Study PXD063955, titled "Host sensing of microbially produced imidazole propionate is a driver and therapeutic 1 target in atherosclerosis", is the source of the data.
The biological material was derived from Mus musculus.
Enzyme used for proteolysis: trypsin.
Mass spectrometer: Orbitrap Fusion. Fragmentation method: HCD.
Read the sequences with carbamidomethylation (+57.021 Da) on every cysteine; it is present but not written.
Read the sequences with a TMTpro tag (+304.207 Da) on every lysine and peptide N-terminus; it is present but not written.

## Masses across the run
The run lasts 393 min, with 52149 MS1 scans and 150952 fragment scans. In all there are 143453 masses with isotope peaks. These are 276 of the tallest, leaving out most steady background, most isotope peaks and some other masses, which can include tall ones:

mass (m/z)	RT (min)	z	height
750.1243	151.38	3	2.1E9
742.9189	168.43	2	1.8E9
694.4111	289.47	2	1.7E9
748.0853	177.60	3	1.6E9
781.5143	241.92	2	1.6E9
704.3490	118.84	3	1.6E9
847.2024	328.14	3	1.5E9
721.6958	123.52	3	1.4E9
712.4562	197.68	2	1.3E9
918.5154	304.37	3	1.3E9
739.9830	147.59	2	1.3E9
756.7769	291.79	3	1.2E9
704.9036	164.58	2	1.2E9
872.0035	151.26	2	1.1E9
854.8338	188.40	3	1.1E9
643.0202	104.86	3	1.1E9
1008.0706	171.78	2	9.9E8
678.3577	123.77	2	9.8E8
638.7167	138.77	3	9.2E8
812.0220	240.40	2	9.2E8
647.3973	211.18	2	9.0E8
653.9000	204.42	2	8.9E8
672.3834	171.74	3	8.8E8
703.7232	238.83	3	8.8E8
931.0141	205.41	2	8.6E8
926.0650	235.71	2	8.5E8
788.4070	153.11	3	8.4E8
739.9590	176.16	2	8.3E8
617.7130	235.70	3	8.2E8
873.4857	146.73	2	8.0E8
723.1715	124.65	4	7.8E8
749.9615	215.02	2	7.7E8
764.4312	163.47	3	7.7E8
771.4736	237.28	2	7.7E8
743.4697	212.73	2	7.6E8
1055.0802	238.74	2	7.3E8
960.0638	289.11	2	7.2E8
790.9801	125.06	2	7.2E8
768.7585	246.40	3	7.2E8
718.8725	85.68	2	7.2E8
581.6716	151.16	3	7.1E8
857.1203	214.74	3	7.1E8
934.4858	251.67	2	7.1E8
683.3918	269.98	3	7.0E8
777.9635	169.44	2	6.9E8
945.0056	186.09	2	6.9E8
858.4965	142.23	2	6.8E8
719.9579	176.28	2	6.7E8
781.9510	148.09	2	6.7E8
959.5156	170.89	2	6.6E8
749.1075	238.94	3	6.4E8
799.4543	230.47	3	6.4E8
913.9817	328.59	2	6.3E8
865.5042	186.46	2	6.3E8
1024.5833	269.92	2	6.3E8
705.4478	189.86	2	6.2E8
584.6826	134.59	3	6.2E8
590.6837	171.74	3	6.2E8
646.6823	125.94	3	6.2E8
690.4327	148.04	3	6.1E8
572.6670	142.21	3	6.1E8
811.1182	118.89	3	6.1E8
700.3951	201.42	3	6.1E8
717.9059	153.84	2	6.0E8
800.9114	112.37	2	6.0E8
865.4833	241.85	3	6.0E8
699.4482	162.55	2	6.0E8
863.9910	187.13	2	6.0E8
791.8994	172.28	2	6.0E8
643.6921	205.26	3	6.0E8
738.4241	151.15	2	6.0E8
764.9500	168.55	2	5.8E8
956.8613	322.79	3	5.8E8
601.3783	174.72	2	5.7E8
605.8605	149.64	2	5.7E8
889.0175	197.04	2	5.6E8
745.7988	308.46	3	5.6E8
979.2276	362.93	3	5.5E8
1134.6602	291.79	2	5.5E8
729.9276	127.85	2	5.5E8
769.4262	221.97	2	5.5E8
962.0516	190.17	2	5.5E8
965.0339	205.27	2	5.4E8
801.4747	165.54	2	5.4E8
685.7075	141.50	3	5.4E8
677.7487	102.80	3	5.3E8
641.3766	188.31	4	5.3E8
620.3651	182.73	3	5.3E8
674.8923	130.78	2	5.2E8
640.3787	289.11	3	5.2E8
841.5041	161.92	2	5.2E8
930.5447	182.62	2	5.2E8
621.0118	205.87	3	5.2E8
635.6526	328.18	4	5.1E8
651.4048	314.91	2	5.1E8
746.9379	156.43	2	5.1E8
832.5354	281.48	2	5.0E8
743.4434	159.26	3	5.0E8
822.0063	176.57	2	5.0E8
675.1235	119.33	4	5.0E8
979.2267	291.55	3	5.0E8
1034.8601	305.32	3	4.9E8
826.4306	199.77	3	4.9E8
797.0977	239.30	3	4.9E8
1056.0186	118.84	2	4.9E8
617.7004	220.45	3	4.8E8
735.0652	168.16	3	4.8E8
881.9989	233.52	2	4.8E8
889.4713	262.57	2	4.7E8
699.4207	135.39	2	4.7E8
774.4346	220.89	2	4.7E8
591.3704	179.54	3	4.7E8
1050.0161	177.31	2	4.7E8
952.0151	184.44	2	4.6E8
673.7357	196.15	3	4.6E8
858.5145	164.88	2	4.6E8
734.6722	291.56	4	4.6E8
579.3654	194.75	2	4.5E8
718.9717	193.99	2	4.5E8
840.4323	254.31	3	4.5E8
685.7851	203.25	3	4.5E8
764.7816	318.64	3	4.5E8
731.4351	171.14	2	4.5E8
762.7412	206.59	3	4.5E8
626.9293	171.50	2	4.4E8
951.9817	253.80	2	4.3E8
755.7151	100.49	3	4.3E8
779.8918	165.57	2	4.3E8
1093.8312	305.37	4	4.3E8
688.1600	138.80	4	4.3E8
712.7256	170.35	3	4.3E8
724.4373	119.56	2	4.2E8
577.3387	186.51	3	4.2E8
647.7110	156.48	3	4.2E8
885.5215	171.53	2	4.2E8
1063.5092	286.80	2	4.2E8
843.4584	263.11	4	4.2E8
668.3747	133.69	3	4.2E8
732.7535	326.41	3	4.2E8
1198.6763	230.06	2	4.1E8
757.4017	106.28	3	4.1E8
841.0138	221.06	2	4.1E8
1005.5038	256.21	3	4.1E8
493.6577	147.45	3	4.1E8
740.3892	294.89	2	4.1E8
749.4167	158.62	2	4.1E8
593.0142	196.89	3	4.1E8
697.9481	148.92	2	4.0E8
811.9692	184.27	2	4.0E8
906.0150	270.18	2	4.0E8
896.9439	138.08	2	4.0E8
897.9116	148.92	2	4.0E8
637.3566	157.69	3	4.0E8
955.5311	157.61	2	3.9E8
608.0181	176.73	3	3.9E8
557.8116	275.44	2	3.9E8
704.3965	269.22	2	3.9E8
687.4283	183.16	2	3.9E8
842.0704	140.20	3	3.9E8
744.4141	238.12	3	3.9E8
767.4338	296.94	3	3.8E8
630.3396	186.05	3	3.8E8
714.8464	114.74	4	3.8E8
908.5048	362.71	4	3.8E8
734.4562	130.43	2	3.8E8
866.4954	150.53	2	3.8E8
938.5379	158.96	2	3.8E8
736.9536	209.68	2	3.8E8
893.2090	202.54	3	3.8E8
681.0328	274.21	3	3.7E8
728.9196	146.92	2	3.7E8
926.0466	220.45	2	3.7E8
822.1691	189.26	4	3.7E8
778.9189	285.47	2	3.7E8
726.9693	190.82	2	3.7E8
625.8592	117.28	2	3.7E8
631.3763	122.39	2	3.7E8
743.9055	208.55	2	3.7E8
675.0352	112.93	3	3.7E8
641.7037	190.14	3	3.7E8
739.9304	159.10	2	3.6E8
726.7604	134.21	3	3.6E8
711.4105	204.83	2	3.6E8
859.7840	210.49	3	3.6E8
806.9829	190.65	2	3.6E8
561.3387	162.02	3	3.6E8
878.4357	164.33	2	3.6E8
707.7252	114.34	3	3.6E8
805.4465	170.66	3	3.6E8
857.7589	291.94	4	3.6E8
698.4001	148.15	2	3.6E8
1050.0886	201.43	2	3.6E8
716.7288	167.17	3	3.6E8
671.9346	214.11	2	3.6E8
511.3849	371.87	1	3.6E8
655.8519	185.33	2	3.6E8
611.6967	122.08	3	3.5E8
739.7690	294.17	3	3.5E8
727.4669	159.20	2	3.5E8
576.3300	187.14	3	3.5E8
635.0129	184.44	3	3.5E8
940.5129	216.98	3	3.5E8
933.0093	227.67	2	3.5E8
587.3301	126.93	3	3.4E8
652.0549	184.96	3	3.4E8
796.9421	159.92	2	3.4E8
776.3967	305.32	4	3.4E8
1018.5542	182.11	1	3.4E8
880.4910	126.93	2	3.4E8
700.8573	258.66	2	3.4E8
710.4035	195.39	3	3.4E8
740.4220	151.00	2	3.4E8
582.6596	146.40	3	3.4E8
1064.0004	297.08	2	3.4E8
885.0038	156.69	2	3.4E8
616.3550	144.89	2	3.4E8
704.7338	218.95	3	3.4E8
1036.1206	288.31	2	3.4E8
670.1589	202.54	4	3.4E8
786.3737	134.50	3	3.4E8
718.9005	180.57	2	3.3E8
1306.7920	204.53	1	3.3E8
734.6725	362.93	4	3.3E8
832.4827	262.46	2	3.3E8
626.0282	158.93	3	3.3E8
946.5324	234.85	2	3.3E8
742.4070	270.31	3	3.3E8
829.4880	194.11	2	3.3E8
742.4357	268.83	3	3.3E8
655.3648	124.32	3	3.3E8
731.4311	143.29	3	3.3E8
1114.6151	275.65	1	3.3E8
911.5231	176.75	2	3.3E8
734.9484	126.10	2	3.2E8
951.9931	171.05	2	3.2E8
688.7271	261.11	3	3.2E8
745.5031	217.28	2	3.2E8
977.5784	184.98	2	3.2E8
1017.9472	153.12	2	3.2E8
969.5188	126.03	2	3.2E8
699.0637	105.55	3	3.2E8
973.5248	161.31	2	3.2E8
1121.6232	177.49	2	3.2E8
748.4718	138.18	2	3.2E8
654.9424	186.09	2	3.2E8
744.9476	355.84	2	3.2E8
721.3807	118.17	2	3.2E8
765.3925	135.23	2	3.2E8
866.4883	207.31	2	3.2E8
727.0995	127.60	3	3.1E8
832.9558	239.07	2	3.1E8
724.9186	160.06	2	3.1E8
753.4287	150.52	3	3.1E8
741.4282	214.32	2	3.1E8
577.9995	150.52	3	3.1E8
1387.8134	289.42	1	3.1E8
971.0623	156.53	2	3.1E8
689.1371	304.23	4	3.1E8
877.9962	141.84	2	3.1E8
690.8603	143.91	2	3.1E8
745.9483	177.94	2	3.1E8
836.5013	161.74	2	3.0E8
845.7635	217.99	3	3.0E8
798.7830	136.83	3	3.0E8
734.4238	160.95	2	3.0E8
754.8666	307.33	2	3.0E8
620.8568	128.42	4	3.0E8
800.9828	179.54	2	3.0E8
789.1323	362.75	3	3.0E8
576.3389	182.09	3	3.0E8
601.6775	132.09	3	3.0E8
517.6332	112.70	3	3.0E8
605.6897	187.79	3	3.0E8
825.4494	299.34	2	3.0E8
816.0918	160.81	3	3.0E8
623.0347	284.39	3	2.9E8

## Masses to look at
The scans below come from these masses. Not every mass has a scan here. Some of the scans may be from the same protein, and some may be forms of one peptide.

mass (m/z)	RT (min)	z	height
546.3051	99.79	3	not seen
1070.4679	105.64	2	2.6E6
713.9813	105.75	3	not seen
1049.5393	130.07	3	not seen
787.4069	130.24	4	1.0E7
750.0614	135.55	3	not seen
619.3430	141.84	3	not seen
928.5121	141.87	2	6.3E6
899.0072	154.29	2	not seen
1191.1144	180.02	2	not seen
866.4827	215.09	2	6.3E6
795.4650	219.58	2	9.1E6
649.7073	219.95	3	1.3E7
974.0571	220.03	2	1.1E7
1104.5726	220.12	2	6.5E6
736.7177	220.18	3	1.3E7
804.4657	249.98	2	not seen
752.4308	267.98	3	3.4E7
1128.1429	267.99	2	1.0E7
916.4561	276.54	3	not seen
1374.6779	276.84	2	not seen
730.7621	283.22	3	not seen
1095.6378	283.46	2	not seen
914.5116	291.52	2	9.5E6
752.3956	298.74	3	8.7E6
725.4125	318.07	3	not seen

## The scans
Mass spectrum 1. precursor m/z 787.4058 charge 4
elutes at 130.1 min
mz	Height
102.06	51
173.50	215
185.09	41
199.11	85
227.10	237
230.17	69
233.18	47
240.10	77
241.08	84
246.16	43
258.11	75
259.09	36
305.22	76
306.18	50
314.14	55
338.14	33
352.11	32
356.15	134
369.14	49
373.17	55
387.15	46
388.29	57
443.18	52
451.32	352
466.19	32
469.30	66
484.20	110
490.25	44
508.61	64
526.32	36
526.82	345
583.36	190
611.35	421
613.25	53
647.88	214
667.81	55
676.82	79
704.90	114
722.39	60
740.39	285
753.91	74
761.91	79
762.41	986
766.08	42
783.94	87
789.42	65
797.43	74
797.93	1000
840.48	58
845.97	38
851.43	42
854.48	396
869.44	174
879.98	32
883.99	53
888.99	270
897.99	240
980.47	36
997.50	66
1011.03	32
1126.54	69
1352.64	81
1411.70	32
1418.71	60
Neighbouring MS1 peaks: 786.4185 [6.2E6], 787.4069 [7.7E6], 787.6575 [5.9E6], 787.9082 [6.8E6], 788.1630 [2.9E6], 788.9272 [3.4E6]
Labelled peaks:
y1 451.32
y2 611.35
y2^2 306.18
y3 740.39
y4 869.44
y5 997.50
y6 1126.54
y8 1352.64
y8^2 676.82
b3^2 469.30
b4^2 526.82
b5^2 583.36
b6^2 647.88
b7^2 704.90
b8^2 762.41
b9^2 797.93
b10^2 854.48
b11^2 897.99
b13^2 1011.03
y3-H2O 722.39
y4-H2O 851.43
y5-NH3 980.47
y5-H2O^2 490.25
y8-H2O^2 667.81
b8-NH3^2 753.91
b9-NH3^2 789.42
b10-NH3^2 845.97
b11-H2O^2 888.99
internal SP 185.09
internal PE-CO 199.11
internal PE 227.10
internal EQ-H2O 240.10
internal EE-H2O 241.08
internal EQ 258.11
internal EE 259.09
internal SPE 314.14
internal PEE-H2O 338.14
internal PEE 356.15
internal EEQ-H2O 369.14
internal EEQ 387.15
internal SPEE 443.18
internal PEEQ 484.20
internal PEEQE 613.25
E immonium 102.06
intact tag 305.22
Candidate peptides: {"KAEDIENDALSPEEQEECK": "99%"}
Protein: E3 SUMO-protein ligase RanBP2 (Ranbp2, Q9ERU9)

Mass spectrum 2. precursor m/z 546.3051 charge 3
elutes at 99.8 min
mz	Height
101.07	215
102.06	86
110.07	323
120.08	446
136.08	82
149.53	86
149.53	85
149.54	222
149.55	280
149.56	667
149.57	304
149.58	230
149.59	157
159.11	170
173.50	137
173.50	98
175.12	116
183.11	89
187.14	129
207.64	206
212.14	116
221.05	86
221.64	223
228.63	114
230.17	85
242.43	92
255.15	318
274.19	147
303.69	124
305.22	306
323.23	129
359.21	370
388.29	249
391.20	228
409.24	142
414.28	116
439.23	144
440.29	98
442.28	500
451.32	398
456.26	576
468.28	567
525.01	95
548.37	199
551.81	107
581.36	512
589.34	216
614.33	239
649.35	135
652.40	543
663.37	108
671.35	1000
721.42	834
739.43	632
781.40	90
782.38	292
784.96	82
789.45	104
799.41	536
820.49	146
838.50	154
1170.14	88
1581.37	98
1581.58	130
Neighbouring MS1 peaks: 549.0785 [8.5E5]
Labelled peaks:
y1 175.12
y3 359.21
y4 456.26
y4^2 228.63
y6 614.33
y7 671.35
y8 799.41
b1 468.28
b2 581.36
b3 652.40
b4 739.43
b5 838.50
y2-NH3 255.15
y4-NH3 439.23
y8-H2O 781.40
y8-NH3 782.38
y8-H2O^2 391.20
b4-H2O 721.42
b5-H2O 820.49
a1 440.29
Q immonium 101.07
Y immonium 136.08
intact tag 305.22
Candidate peptides: {"YIASVQGSAPSPR": "99%"}
Protein: E3 SUMO-protein ligase RanBP2 (Ranbp2, Q9ERU9)

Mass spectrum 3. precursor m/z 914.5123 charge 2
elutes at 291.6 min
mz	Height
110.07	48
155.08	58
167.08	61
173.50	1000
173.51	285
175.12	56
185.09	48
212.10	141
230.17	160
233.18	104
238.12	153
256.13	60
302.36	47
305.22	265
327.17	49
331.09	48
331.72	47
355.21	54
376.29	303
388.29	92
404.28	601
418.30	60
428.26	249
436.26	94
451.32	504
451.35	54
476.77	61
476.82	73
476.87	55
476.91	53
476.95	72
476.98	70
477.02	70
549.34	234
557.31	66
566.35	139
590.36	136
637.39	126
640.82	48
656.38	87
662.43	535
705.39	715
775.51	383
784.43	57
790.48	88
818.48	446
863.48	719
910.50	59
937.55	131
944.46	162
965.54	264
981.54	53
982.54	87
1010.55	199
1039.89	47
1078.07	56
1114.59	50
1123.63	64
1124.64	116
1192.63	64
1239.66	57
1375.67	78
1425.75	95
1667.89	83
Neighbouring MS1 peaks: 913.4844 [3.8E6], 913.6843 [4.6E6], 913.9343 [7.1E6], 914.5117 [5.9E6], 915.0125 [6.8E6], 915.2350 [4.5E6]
Labelled peaks:
y1 451.32
y2 566.35
y3 637.39
y5 863.48
y6 1010.55
y7 1123.63
b1 404.28
b2 590.36
b3 705.39
b4 818.48
b5 965.54
a1 376.29
a4 790.48
a5 937.55
intact tag 305.22
Candidate peptides: {"VWDLFPEADK": "99%"}
Protein: Eukaryotic translation initiation factor 3 subunit C (Eif3c, Q8R1B4)

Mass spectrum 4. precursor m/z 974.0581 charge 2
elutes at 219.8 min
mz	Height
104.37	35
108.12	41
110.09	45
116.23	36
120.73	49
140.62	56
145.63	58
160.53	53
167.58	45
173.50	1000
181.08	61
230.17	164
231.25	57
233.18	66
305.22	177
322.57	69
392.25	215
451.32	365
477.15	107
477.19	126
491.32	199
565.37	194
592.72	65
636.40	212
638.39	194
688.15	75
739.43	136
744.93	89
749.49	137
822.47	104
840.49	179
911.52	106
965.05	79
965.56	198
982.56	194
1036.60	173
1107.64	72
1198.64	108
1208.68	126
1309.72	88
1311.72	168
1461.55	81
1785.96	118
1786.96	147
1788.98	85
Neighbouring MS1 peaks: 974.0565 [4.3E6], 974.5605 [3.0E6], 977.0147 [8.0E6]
Labelled peaks:
y1 451.32
y2 565.37
y3 636.40
y4 749.49
y6 965.56
y7 1036.60
y8 1107.64
y9 1208.68
y10 1309.72
b1 392.25
b2 491.32
b3 638.39
b4 739.43
b5 840.49
b6 911.52
b7 982.56
b9 1198.64
b10 1311.72
b5-H2O 822.47
prec-H2O^2 965.05
intact tag 305.22
Candidate peptides: {"SVFTTAASELANK": "99%"}
Protein: E3 SUMO-protein ligase RanBP2 (Ranbp2, Q9ERU9)

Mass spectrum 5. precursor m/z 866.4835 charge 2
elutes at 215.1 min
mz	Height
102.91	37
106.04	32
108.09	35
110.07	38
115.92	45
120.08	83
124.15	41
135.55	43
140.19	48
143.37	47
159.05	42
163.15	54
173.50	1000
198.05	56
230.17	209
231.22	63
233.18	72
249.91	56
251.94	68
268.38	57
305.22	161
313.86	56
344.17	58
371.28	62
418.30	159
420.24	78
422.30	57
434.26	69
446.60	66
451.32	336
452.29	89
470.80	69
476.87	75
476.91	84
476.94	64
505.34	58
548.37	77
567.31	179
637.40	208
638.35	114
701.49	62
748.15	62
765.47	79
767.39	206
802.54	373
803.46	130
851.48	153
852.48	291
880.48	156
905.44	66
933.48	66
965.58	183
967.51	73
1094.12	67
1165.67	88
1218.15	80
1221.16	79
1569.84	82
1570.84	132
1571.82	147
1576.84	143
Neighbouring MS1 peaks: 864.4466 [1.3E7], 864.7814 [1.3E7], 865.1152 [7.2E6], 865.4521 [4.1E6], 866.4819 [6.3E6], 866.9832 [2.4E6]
Labelled peaks:
y1 451.32
y2 637.40
y3 765.47
y4 852.48
y5 965.58
y7 1165.67
b1 452.29
b2 567.31
b3 638.35
b4 767.39
b5 880.48
b6 967.51
F immonium 120.08
intact tag 305.22
Candidate peptides: {"FDAEISQWK": "99%"}
Protein: E3 SUMO-protein ligase RanBP2 (Ranbp2, Q9ERU9)

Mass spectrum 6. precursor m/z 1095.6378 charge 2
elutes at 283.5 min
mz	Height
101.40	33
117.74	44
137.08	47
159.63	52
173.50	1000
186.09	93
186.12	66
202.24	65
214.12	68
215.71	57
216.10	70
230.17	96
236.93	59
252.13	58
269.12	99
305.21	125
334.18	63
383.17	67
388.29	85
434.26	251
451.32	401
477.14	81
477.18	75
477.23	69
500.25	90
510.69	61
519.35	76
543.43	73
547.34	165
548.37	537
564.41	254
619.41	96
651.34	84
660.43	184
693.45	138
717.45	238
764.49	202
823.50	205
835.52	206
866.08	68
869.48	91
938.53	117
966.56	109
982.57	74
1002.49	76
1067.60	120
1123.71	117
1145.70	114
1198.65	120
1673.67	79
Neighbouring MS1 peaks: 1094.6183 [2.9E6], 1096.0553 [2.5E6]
Labelled peaks:
y1 451.32
y2 548.37
y3 619.41
y5 823.50
y6 938.53
b1 434.26
b2 547.34
b3 660.43
b4 717.45
b8 1123.71
a2 519.35
internal GPP 252.13
internal PPLVEN[Deamidated] 651.34
intact tag 305.21
Candidate peptides: {"ELLGPPLVEN[Deamidated]GFAPK": "90%"}
Protein: E3 SUMO-protein ligase RanBP2 (Ranbp2, Q9ERU9)

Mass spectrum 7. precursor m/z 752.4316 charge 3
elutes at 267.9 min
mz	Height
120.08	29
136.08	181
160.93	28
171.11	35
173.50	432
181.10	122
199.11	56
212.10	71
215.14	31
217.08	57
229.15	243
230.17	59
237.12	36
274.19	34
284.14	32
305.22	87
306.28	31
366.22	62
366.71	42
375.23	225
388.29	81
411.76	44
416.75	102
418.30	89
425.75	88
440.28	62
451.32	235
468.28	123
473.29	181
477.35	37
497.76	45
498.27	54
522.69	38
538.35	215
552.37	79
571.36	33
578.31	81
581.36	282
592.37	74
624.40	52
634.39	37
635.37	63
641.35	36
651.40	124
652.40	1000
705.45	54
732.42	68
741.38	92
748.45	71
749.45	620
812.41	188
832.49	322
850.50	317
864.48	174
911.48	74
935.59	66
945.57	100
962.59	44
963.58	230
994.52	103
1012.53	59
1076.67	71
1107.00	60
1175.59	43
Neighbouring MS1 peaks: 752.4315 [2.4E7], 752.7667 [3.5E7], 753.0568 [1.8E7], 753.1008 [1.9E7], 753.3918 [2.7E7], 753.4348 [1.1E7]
Labelled peaks:
y1 451.32
y2 538.35
y4^2 375.23
y5 864.48
b1 468.28
b2 581.36
b3 652.40
b4 749.45
b5 850.50
b6 963.58
b7 1076.67
y3-NH3 635.37
y4-NH3 732.42
y4-H2O^2 366.22
y4-NH3^2 366.71
b3-H2O 634.39
b5-H2O 832.49
b6-H2O 945.57
a1 440.28
a3 624.40
a6 935.59
internal PT-CO 171.11
internal PT-H2O 181.10
internal PT 199.11
internal PN 212.10
internal TI 215.14
internal TD 217.08
internal PTILTD 641.35
Y immonium 136.08
intact tag 305.22
Candidate peptides: {"YLAPTILTDVDPNSK": "99%"}
Protein: Aldehyde dehydrogenase family 3 member A2 (Aldh3a2, P47740)

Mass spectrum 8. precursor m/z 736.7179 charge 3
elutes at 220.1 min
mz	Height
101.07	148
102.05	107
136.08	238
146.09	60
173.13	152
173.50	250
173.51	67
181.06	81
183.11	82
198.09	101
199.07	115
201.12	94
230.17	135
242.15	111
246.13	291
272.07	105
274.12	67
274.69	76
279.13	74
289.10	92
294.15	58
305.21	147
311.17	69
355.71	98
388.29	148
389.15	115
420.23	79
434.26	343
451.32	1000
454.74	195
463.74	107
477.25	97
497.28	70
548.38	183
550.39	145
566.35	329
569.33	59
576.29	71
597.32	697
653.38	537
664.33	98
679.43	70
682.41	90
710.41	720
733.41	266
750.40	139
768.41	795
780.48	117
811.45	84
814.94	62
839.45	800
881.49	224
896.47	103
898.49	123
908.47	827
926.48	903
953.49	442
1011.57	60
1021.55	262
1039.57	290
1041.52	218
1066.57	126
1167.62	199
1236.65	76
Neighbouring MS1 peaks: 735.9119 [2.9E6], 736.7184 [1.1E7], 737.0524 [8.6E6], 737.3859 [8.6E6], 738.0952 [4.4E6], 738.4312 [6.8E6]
Labelled peaks:
y1 451.32
y2 566.35
y3 653.38
y4 768.41
y5 881.49
y6 1041.52
b1 434.26
b2 597.32
b3 710.41
b4 839.45
b5 926.48
b6 1039.57
b7 1167.62
y4-H2O 750.40
y7-H2O^2 576.29
b5-H2O 908.47
b6-H2O 1021.55
a2 569.33
a3 682.41
a4 811.45
a5 898.49
a6 1011.57
internal SL-CO 173.13
internal SL-H2O 183.11
internal SL 201.12
internal LQ 242.15
internal CL-CO 246.13
internal CL 274.12
internal QC 289.10
internal CLD 389.15
Q immonium 101.07
E immonium 102.05
Y immonium 136.08
intact tag 305.21
Candidate peptides: {"EYLESLQCLDSDK": "99%"}
Protein: E3 SUMO-protein ligase RanBP2 (Ranbp2, Q9ERU9)

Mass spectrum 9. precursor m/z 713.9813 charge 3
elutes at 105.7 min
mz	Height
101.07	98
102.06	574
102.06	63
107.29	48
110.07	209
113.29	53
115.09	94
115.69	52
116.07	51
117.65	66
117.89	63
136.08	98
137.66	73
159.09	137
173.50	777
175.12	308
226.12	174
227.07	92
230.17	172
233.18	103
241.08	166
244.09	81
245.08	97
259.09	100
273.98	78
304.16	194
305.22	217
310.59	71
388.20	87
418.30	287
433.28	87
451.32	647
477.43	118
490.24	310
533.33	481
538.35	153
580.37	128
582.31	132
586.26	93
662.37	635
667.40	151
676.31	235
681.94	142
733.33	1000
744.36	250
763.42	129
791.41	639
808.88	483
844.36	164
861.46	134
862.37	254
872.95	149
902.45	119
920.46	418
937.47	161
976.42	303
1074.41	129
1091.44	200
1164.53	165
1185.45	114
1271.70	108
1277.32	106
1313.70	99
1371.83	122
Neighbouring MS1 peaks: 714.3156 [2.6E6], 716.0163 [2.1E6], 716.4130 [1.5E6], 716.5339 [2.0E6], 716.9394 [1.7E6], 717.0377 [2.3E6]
Labelled peaks:
y1 175.12
y2 304.16
y3 490.24
y5 676.31
y6 733.33
y7 862.37
y8 976.42
y9 1091.44
b1 418.30
b2 533.33
b3 662.37
b4 791.41
b5 920.46
b7 1164.53
y7-H2O 844.36
y9-NH3 1074.41
b5-H2O 902.45
a4 763.42
internal DE-H2O 227.07
internal EE-H2O 241.08
internal NE 244.09
internal DE 245.08
internal EE 259.09
E immonium 102.06
W immonium 159.09
intact tag 305.22
Candidate peptides: {"LDEEEEDNEGGEWER": "99%"}
Protein: Eukaryotic translation initiation factor 3 subunit C (Eif3c, Q8R1B4)

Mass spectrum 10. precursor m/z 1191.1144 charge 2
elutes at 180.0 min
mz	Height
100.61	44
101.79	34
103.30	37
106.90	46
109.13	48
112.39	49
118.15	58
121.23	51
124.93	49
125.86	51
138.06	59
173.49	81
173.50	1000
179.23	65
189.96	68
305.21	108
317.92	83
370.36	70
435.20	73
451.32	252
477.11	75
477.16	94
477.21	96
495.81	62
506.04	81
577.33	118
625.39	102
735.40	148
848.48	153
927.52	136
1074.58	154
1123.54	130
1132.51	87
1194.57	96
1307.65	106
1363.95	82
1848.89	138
Labelled peaks:
y1 451.32
y3 625.39
y6 927.52
y7 1074.58
b3 577.33
b5 735.40
b6 848.48
b8 1123.54
b9 1194.57
b10 1307.65
intact tag 305.21
Candidate peptides: {"SGQSALCDALFSSQSSK": "99%"}
Protein: E3 SUMO-protein ligase RanBP2 (Ranbp2, Q9ERU9)

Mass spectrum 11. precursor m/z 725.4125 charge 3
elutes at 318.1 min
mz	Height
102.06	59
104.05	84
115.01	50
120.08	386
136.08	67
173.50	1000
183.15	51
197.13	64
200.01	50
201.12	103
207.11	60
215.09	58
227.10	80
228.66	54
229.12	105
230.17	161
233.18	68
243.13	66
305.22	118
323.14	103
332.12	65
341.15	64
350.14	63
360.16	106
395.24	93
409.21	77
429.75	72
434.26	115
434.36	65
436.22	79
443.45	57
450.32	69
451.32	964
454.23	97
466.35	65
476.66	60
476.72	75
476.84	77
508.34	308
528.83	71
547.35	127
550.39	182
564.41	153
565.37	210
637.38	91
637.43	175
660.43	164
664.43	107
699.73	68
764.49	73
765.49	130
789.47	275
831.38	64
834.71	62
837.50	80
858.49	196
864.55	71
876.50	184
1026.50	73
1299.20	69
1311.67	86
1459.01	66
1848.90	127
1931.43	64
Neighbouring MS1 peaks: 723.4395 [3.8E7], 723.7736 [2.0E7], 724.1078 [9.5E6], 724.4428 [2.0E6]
Labelled peaks:
y1 451.32
y2 550.39
y3 637.43
y4 765.49
b1 434.26
b2 547.35
b3 660.43
b4 789.47
b5 876.50
b5-H2O 858.49
internal SFD-H2O 332.12
internal SFD 350.14
E immonium 102.06
F immonium 120.08
intact tag 305.22
Candidate peptides: {"ELLESFDSALQSVK": "99%"}
Protein: E3 SUMO-protein ligase RanBP2 (Ranbp2, Q9ERU9)

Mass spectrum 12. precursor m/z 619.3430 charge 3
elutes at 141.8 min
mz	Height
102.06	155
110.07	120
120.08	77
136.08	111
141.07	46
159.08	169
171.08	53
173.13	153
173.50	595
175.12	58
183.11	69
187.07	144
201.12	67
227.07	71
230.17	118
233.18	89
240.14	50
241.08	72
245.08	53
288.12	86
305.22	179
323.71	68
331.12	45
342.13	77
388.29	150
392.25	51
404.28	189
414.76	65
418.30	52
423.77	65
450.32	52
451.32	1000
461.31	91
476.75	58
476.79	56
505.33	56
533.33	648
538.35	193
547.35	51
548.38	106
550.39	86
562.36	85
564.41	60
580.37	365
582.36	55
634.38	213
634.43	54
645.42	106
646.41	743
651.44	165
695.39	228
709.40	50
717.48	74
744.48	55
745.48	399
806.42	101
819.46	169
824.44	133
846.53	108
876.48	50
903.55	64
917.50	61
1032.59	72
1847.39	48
Labelled peaks:
y1 451.32
y2 580.37
y3 695.39
y4 824.44
b1 404.28
b2 533.33
b3 646.41
b4 745.48
b5 846.53
b6 903.55
b7 1032.59
y2-H2O 562.36
y4-H2O 806.42
a2 505.33
a4 717.48
internal TG-H2O 141.07
internal TG 159.08
internal VT-CO 173.13
internal VT-H2O 183.11
internal GE 187.07
internal VT 201.12
internal ED-H2O 227.07
internal ED 245.08
internal TGE 288.12
E immonium 102.06
intact tag 305.22
Candidate peptides: {"VELVTGEEDEK": "99%"}
Protein: E3 SUMO-protein ligase RanBP2 (Ranbp2, Q9ERU9)

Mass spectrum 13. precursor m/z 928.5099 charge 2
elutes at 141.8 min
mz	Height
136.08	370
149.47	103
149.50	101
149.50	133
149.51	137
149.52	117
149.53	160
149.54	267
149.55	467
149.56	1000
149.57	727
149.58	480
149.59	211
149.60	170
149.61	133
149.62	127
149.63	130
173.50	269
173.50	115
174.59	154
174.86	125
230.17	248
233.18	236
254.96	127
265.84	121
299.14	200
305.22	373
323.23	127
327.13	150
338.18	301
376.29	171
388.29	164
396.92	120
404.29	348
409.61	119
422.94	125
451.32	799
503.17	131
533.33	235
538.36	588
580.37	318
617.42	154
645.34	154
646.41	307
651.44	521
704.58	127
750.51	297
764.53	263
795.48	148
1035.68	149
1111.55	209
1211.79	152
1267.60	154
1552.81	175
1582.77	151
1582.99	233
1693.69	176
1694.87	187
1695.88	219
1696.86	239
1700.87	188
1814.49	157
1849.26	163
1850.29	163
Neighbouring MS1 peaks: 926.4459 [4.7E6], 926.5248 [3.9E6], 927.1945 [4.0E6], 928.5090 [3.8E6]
The same neutral mass as scan 12, at another charge and at about the same time. Shared peaks include scan 12's b1, b2, b3, y1 and y2.
Labelled peaks:
y1 451.32
y2 580.37
y7 1111.55
b1 404.29
b2 533.33
b3 646.41
a1 376.29
intact tag 305.22
Candidate peptides: {"VELVTGEEDEK": "98%"}
Protein: E3 SUMO-protein ligase RanBP2 (Ranbp2, Q9ERU9)

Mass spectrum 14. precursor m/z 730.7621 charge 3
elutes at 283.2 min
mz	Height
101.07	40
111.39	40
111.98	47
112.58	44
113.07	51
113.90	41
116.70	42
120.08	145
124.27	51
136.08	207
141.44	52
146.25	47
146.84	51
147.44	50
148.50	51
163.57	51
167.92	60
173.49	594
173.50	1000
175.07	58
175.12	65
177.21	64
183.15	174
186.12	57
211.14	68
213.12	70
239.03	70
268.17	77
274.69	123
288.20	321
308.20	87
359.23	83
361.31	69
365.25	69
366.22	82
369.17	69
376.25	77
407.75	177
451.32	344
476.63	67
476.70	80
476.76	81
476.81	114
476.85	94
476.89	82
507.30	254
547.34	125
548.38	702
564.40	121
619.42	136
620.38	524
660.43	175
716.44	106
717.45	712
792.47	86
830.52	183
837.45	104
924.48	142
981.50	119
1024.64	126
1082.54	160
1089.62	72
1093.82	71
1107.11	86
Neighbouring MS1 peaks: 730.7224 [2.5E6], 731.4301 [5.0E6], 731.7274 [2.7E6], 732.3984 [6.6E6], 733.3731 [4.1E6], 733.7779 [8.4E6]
Same neutral mass as scan 6, in a different charge state and at about the same time. The peaks in common include scan 6's b2, b3, b4, y1, y2 and y3.
Labelled peaks:
y1 451.32
y2 548.38
y2^2 274.69
y3 619.42
b2 547.34
b3 660.43
b4 717.45
b7 1024.64
internal LGP 268.17
internal PPL 308.20
F immonium 120.08
Candidate peptides: {"ELLGPPLVEN[Deamidated]GFAPK": "85%", "something unlisted": "15%"}
Protein: E3 SUMO-protein ligase RanBP2 (Ranbp2, Q9ERU9)

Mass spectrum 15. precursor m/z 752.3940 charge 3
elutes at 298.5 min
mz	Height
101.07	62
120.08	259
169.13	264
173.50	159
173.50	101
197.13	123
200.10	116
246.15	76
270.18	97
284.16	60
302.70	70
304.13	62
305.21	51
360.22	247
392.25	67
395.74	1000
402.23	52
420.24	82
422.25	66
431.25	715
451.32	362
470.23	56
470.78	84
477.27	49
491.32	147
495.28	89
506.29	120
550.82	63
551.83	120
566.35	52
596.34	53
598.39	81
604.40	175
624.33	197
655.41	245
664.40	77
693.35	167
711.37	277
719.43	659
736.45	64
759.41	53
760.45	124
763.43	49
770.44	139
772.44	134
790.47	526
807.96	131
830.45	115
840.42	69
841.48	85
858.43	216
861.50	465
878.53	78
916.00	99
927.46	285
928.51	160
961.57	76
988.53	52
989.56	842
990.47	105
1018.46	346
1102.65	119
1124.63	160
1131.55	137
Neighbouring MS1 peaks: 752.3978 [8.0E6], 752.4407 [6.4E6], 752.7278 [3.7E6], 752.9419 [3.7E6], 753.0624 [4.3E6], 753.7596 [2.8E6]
Labelled peaks:
y1 451.32
y2 598.39
y3 655.41
y4 770.44
y5 841.48
y6 928.51
y8 1124.63
b1 420.24
b2 477.27
b3 624.33
b4 711.37
b5 858.43
b6 1018.46
b7 1131.55
b4-H2O 693.35
b5-H2O 840.42
a1 392.25
a3 596.34
a6 990.47
internal PVS 284.16
internal PVSAD 470.23
F immonium 120.08
intact tag 305.21
Candidate peptides: {"DGFSFCIPVSADGFK": "99%"}
Protein: E3 SUMO-protein ligase RanBP2 (Ranbp2, Q9ERU9)

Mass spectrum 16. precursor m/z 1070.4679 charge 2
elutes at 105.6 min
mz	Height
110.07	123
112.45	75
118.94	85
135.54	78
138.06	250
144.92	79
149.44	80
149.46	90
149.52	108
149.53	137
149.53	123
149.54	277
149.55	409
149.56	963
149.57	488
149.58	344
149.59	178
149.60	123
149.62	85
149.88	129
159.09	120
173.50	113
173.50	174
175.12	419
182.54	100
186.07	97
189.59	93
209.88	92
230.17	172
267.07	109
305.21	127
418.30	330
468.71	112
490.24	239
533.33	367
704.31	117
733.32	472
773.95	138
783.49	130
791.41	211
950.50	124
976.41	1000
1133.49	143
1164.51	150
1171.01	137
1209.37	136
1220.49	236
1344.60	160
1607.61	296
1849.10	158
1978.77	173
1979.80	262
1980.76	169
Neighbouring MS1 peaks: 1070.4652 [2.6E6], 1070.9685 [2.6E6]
Same neutral mass as scan 9, at another charge and at about the same time. The peaks in common include scan 9's b1, b2, b4, y1, y3, y6 and y8.
Labelled peaks:
y1 175.12
y3 490.24
y6 733.32
y8 976.41
y10 1220.49
y13 1607.61
b1 418.30
b2 533.33
b4 791.41
W immonium 159.09
intact tag 305.21
Candidate peptides: {"LDEEEEDNEGGEWER": "99%"}
Protein: Eukaryotic translation initiation factor 3 subunit C (Eif3c, Q8R1B4)

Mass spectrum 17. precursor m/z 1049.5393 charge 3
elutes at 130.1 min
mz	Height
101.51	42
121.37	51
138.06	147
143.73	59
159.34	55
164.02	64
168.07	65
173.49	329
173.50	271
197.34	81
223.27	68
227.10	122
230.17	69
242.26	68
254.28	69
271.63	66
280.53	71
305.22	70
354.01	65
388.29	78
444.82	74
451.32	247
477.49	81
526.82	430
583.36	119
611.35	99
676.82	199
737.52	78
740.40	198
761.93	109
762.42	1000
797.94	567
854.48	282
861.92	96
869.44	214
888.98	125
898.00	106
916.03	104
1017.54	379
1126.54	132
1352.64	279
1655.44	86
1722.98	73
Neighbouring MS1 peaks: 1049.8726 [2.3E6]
The same neutral mass as scan 1, at another charge and at about the same time. Shared peaks include scan 1's b11^2, y1, y2, y3, y4, y6, y8 and y8^2.
Labelled peaks:
y1 451.32
y2 611.35
y3 740.40
y4 869.44
y6 1126.54
y8 1352.64
y8^2 676.82
b1 737.52
b4^2 526.82
b5^2 583.36
b8^2 762.42
b9^2 797.94
b10^2 854.48
b11^2 898.00
b11-H2O^2 888.98
internal PE 227.10
intact tag 305.22
Candidate peptides: {"KAEDIENDALSPEEQEECK": "99%"}
Protein: E3 SUMO-protein ligase RanBP2 (Ranbp2, Q9ERU9)

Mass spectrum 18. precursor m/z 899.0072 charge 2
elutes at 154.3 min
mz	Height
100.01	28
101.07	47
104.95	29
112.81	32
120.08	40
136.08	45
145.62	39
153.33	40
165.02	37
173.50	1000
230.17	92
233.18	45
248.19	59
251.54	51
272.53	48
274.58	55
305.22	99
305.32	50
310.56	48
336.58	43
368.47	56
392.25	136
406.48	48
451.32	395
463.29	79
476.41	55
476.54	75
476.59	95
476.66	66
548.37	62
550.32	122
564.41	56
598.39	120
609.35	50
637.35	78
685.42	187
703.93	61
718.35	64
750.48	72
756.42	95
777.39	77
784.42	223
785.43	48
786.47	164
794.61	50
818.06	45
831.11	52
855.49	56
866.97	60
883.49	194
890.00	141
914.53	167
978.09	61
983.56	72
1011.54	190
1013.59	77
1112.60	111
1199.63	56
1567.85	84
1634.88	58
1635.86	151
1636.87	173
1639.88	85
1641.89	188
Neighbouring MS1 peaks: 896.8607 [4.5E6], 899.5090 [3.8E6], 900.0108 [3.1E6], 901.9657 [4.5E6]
Labelled peaks:
y1 451.32
y2 598.39
y3 685.42
y4 786.47
y5 914.53
y6 1013.59
b1 392.25
b2 463.29
b3 550.32
b4 637.35
b5 784.42
b6 883.49
b7 1011.54
b8 1112.60
b9 1199.63
a5 756.42
a6 855.49
a7 983.56
prec-H2O^2 890.00
Q immonium 101.07
F immonium 120.08
intact tag 305.22
Candidate peptides: {"SASSFVQTSFK": "99%"}
Protein: E3 SUMO-protein ligase RanBP2 (Ranbp2, Q9ERU9)

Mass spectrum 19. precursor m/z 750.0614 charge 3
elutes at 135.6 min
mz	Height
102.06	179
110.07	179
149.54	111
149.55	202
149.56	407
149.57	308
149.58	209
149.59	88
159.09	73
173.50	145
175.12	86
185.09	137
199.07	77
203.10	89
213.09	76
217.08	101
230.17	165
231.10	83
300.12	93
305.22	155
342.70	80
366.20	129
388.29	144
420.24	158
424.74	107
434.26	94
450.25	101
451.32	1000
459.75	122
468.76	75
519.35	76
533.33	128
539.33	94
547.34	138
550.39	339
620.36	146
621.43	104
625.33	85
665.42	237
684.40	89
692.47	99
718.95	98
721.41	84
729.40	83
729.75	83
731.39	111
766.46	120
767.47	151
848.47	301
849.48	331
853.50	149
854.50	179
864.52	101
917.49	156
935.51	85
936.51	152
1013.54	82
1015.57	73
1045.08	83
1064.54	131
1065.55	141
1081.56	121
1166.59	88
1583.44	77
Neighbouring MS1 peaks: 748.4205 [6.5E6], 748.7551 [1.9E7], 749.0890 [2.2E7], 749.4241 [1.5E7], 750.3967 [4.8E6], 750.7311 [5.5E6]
Labelled peaks:
y1 451.32
y2 550.39
y3 665.42
y4 766.46
y5 853.50
b1 420.24
b2 533.33
b3 620.36
b5 848.47
b6 935.51
b7 1064.54
b4-H2O 731.39
b6-H2O 917.49
E immonium 102.06
intact tag 305.22
b7 13C 1065.55
Candidate peptides: {"DLSEVSETTESTDVK": "99%"}
Protein: N-alpha-acetyltransferase 10 (Naa10, Q9QY36)

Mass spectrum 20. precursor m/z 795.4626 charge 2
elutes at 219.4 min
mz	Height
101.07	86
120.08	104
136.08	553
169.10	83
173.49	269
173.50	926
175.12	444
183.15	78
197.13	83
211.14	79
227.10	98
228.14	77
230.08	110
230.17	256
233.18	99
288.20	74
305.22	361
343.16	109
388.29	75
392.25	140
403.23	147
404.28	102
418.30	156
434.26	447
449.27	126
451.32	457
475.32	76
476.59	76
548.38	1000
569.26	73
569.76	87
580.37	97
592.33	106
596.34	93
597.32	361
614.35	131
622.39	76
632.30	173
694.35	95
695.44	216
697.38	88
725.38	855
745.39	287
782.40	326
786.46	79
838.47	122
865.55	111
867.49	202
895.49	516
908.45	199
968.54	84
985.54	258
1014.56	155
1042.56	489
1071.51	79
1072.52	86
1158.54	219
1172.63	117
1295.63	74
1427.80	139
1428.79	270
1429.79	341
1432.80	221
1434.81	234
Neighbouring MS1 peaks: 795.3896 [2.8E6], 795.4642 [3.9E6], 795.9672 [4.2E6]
Labelled peaks:
y1 451.32
y2 548.38
y3 695.44
y5 865.55
b1 392.25
b2 449.27
b3 596.34
b4 725.38
b5 782.40
b6 895.49
b7 1042.56
a6 867.49
a7 1014.56
prec-H2O^2 786.46
F immonium 120.08
intact tag 305.22
Candidate peptides: {"SGFEGLFPK": "99%"}
Protein: E3 SUMO-protein ligase RanBP2 (Ranbp2, Q9ERU9)

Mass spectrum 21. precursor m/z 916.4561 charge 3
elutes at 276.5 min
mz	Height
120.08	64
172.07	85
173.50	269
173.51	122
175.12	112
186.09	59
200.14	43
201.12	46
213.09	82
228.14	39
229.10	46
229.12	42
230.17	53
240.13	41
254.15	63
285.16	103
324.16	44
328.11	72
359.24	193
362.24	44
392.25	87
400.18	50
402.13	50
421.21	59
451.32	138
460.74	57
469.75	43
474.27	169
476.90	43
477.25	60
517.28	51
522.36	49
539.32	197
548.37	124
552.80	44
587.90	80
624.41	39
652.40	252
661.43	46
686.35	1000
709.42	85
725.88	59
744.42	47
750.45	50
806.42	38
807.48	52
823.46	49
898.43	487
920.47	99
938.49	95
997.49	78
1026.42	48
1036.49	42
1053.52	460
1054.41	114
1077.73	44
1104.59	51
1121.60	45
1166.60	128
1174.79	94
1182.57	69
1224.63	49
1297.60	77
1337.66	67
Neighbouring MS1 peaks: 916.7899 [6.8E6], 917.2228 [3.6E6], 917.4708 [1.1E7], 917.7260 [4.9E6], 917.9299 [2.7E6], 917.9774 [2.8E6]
Labelled peaks:
y1 175.12
y3 359.24
y4 474.27
y6 686.35
y8 898.43
y9 997.49
y11 1182.57
y12 1297.60
b1 392.25
b2 539.32
b3 652.40
b4 709.42
b5 823.46
b6 938.49
b7 1053.52
b8 1166.60
b10 1337.66
b7-NH3 1036.49
a3 624.41
internal GN 172.07
internal GQ 186.09
internal NL-CO 200.14
internal DI-CO 201.12
internal PD 213.09
internal NL 228.14
internal DI 229.12
internal LGN 285.16
internal DPD 328.11
internal LGND 400.18
internal GNDD 402.13
F immonium 120.08
Candidate peptides: {"SFLGNDDIGNLDGQVPDPDDLAR": "99%"}
Protein: E3 SUMO-protein ligase RanBP2 (Ranbp2, Q9ERU9)

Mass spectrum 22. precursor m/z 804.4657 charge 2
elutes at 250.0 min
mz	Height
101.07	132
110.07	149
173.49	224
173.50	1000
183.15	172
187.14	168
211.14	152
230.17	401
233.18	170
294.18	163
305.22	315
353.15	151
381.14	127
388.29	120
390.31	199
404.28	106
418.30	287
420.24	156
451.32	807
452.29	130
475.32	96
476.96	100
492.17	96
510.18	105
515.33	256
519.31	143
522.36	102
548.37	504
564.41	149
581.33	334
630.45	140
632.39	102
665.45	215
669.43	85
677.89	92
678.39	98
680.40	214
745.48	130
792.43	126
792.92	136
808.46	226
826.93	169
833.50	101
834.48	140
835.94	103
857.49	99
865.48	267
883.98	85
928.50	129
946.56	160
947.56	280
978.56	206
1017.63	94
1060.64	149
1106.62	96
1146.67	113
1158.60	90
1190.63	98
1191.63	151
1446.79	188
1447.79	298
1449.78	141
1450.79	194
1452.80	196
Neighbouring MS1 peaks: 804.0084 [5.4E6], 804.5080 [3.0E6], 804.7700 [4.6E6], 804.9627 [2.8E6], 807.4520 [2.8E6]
Labelled peaks:
y1 451.32
y2 522.36
y3 669.43
y5 857.49
y8 1190.63
b1 418.30
b2 475.32
b5 808.46
a1 390.31
intact tag 305.22
Candidate peptides: {"IGFEGMFAK": "90%"}
Protein: E3 SUMO-protein ligase RanBP2 (Ranbp2, Q9ERU9)

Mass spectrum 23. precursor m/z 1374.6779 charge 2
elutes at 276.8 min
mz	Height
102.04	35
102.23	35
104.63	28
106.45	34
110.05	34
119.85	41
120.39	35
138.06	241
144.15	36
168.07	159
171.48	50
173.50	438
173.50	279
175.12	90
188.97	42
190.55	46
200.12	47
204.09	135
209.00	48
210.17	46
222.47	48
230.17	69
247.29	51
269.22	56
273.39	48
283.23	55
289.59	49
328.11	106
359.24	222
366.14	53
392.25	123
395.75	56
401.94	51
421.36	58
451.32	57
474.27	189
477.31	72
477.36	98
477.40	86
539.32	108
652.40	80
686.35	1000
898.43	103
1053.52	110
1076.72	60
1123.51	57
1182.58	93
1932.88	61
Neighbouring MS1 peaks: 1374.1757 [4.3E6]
Labelled peaks:
y1 175.12
y3 359.24
y4 474.27
y6 686.35
y8 898.43
y11 1182.58
b1 392.25
b2 539.32
b3 652.40
b7 1053.52
internal DPD 328.11
Candidate peptides: {"SFLGNDDIGNLDGQVPDPDDLAR with an M+1 precursor": "90%"}
Protein: E3 SUMO-protein ligase RanBP2 (Ranbp2, Q9ERU9)

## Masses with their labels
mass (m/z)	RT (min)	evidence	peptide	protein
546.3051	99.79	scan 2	YIASVQGSAPSPR	Ranbp2
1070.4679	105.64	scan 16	LDEEEEDNEGGEWER	Eif3c
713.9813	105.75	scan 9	LDEEEEDNEGGEWER	Eif3c
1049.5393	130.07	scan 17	KAEDIENDALSPEEQEECK	Ranbp2
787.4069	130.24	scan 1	KAEDIENDALSPEEQEECK	Ranbp2
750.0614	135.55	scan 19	DLSEVSETTESTDVK	Naa10
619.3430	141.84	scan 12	VELVTGEEDEK	Ranbp2
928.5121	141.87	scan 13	VELVTGEEDEK	Ranbp2
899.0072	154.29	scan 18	SASSFVQTSFK	Ranbp2
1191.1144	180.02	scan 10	SGQSALCDALFSSQSSK	Ranbp2
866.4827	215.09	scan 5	FDAEISQWK	Ranbp2
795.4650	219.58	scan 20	SGFEGLFPK	Ranbp2
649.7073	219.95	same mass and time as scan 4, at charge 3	SVFTTAASELANK	Ranbp2
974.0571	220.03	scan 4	SVFTTAASELANK	Ranbp2
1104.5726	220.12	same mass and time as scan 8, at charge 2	EYLESLQCLDSDK	Ranbp2
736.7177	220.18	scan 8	EYLESLQCLDSDK	Ranbp2
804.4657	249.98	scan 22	IGFEGMFAK	Ranbp2
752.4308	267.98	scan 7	YLAPTILTDVDPNSK	Aldh3a2
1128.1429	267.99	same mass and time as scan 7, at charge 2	YLAPTILTDVDPNSK	Aldh3a2
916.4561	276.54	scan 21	SFLGNDDIGNLDGQVPDPDDLAR	Ranbp2
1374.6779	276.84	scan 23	SFLGNDDIGNLDGQVPDPDDLAR with an M+1 precursor	Ranbp2
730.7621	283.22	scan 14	ELLGPPLVEN[Deamidated]GFAPK	Ranbp2
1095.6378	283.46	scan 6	ELLGPPLVEN[Deamidated]GFAPK	Ranbp2
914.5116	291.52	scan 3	VWDLFPEADK	Eif3c
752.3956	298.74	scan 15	DGFSFCIPVSADGFK	Ranbp2
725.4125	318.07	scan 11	ELLESFDSALQSVK	Ranbp2

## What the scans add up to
- Scans 1, 2, 4, 5, 6, 8, 10, 11, 12, 13, 14, 15, 17, 18, 20, 21, 22 and 23: 14 peptides of E3 SUMO-protein ligase RanBP2 (Ranbp2, Q9ERU9). These scans cover residues 11-23, 213-225, 257-270, 380-396, 399-421, 690-708, 1134-1146, 1379-1393, 1438-1448, 1549-1557, 1608-1616, 1722-1736, 1860-1870 and 1882-1890 of its 3053 residues.
- Scans 3, 9 and 16: 2 peptides of Eukaryotic translation initiation factor 3 subunit C (Eif3c, Q8R1B4). These scans cover residues 287-301 and 763-772 of its 911 residues.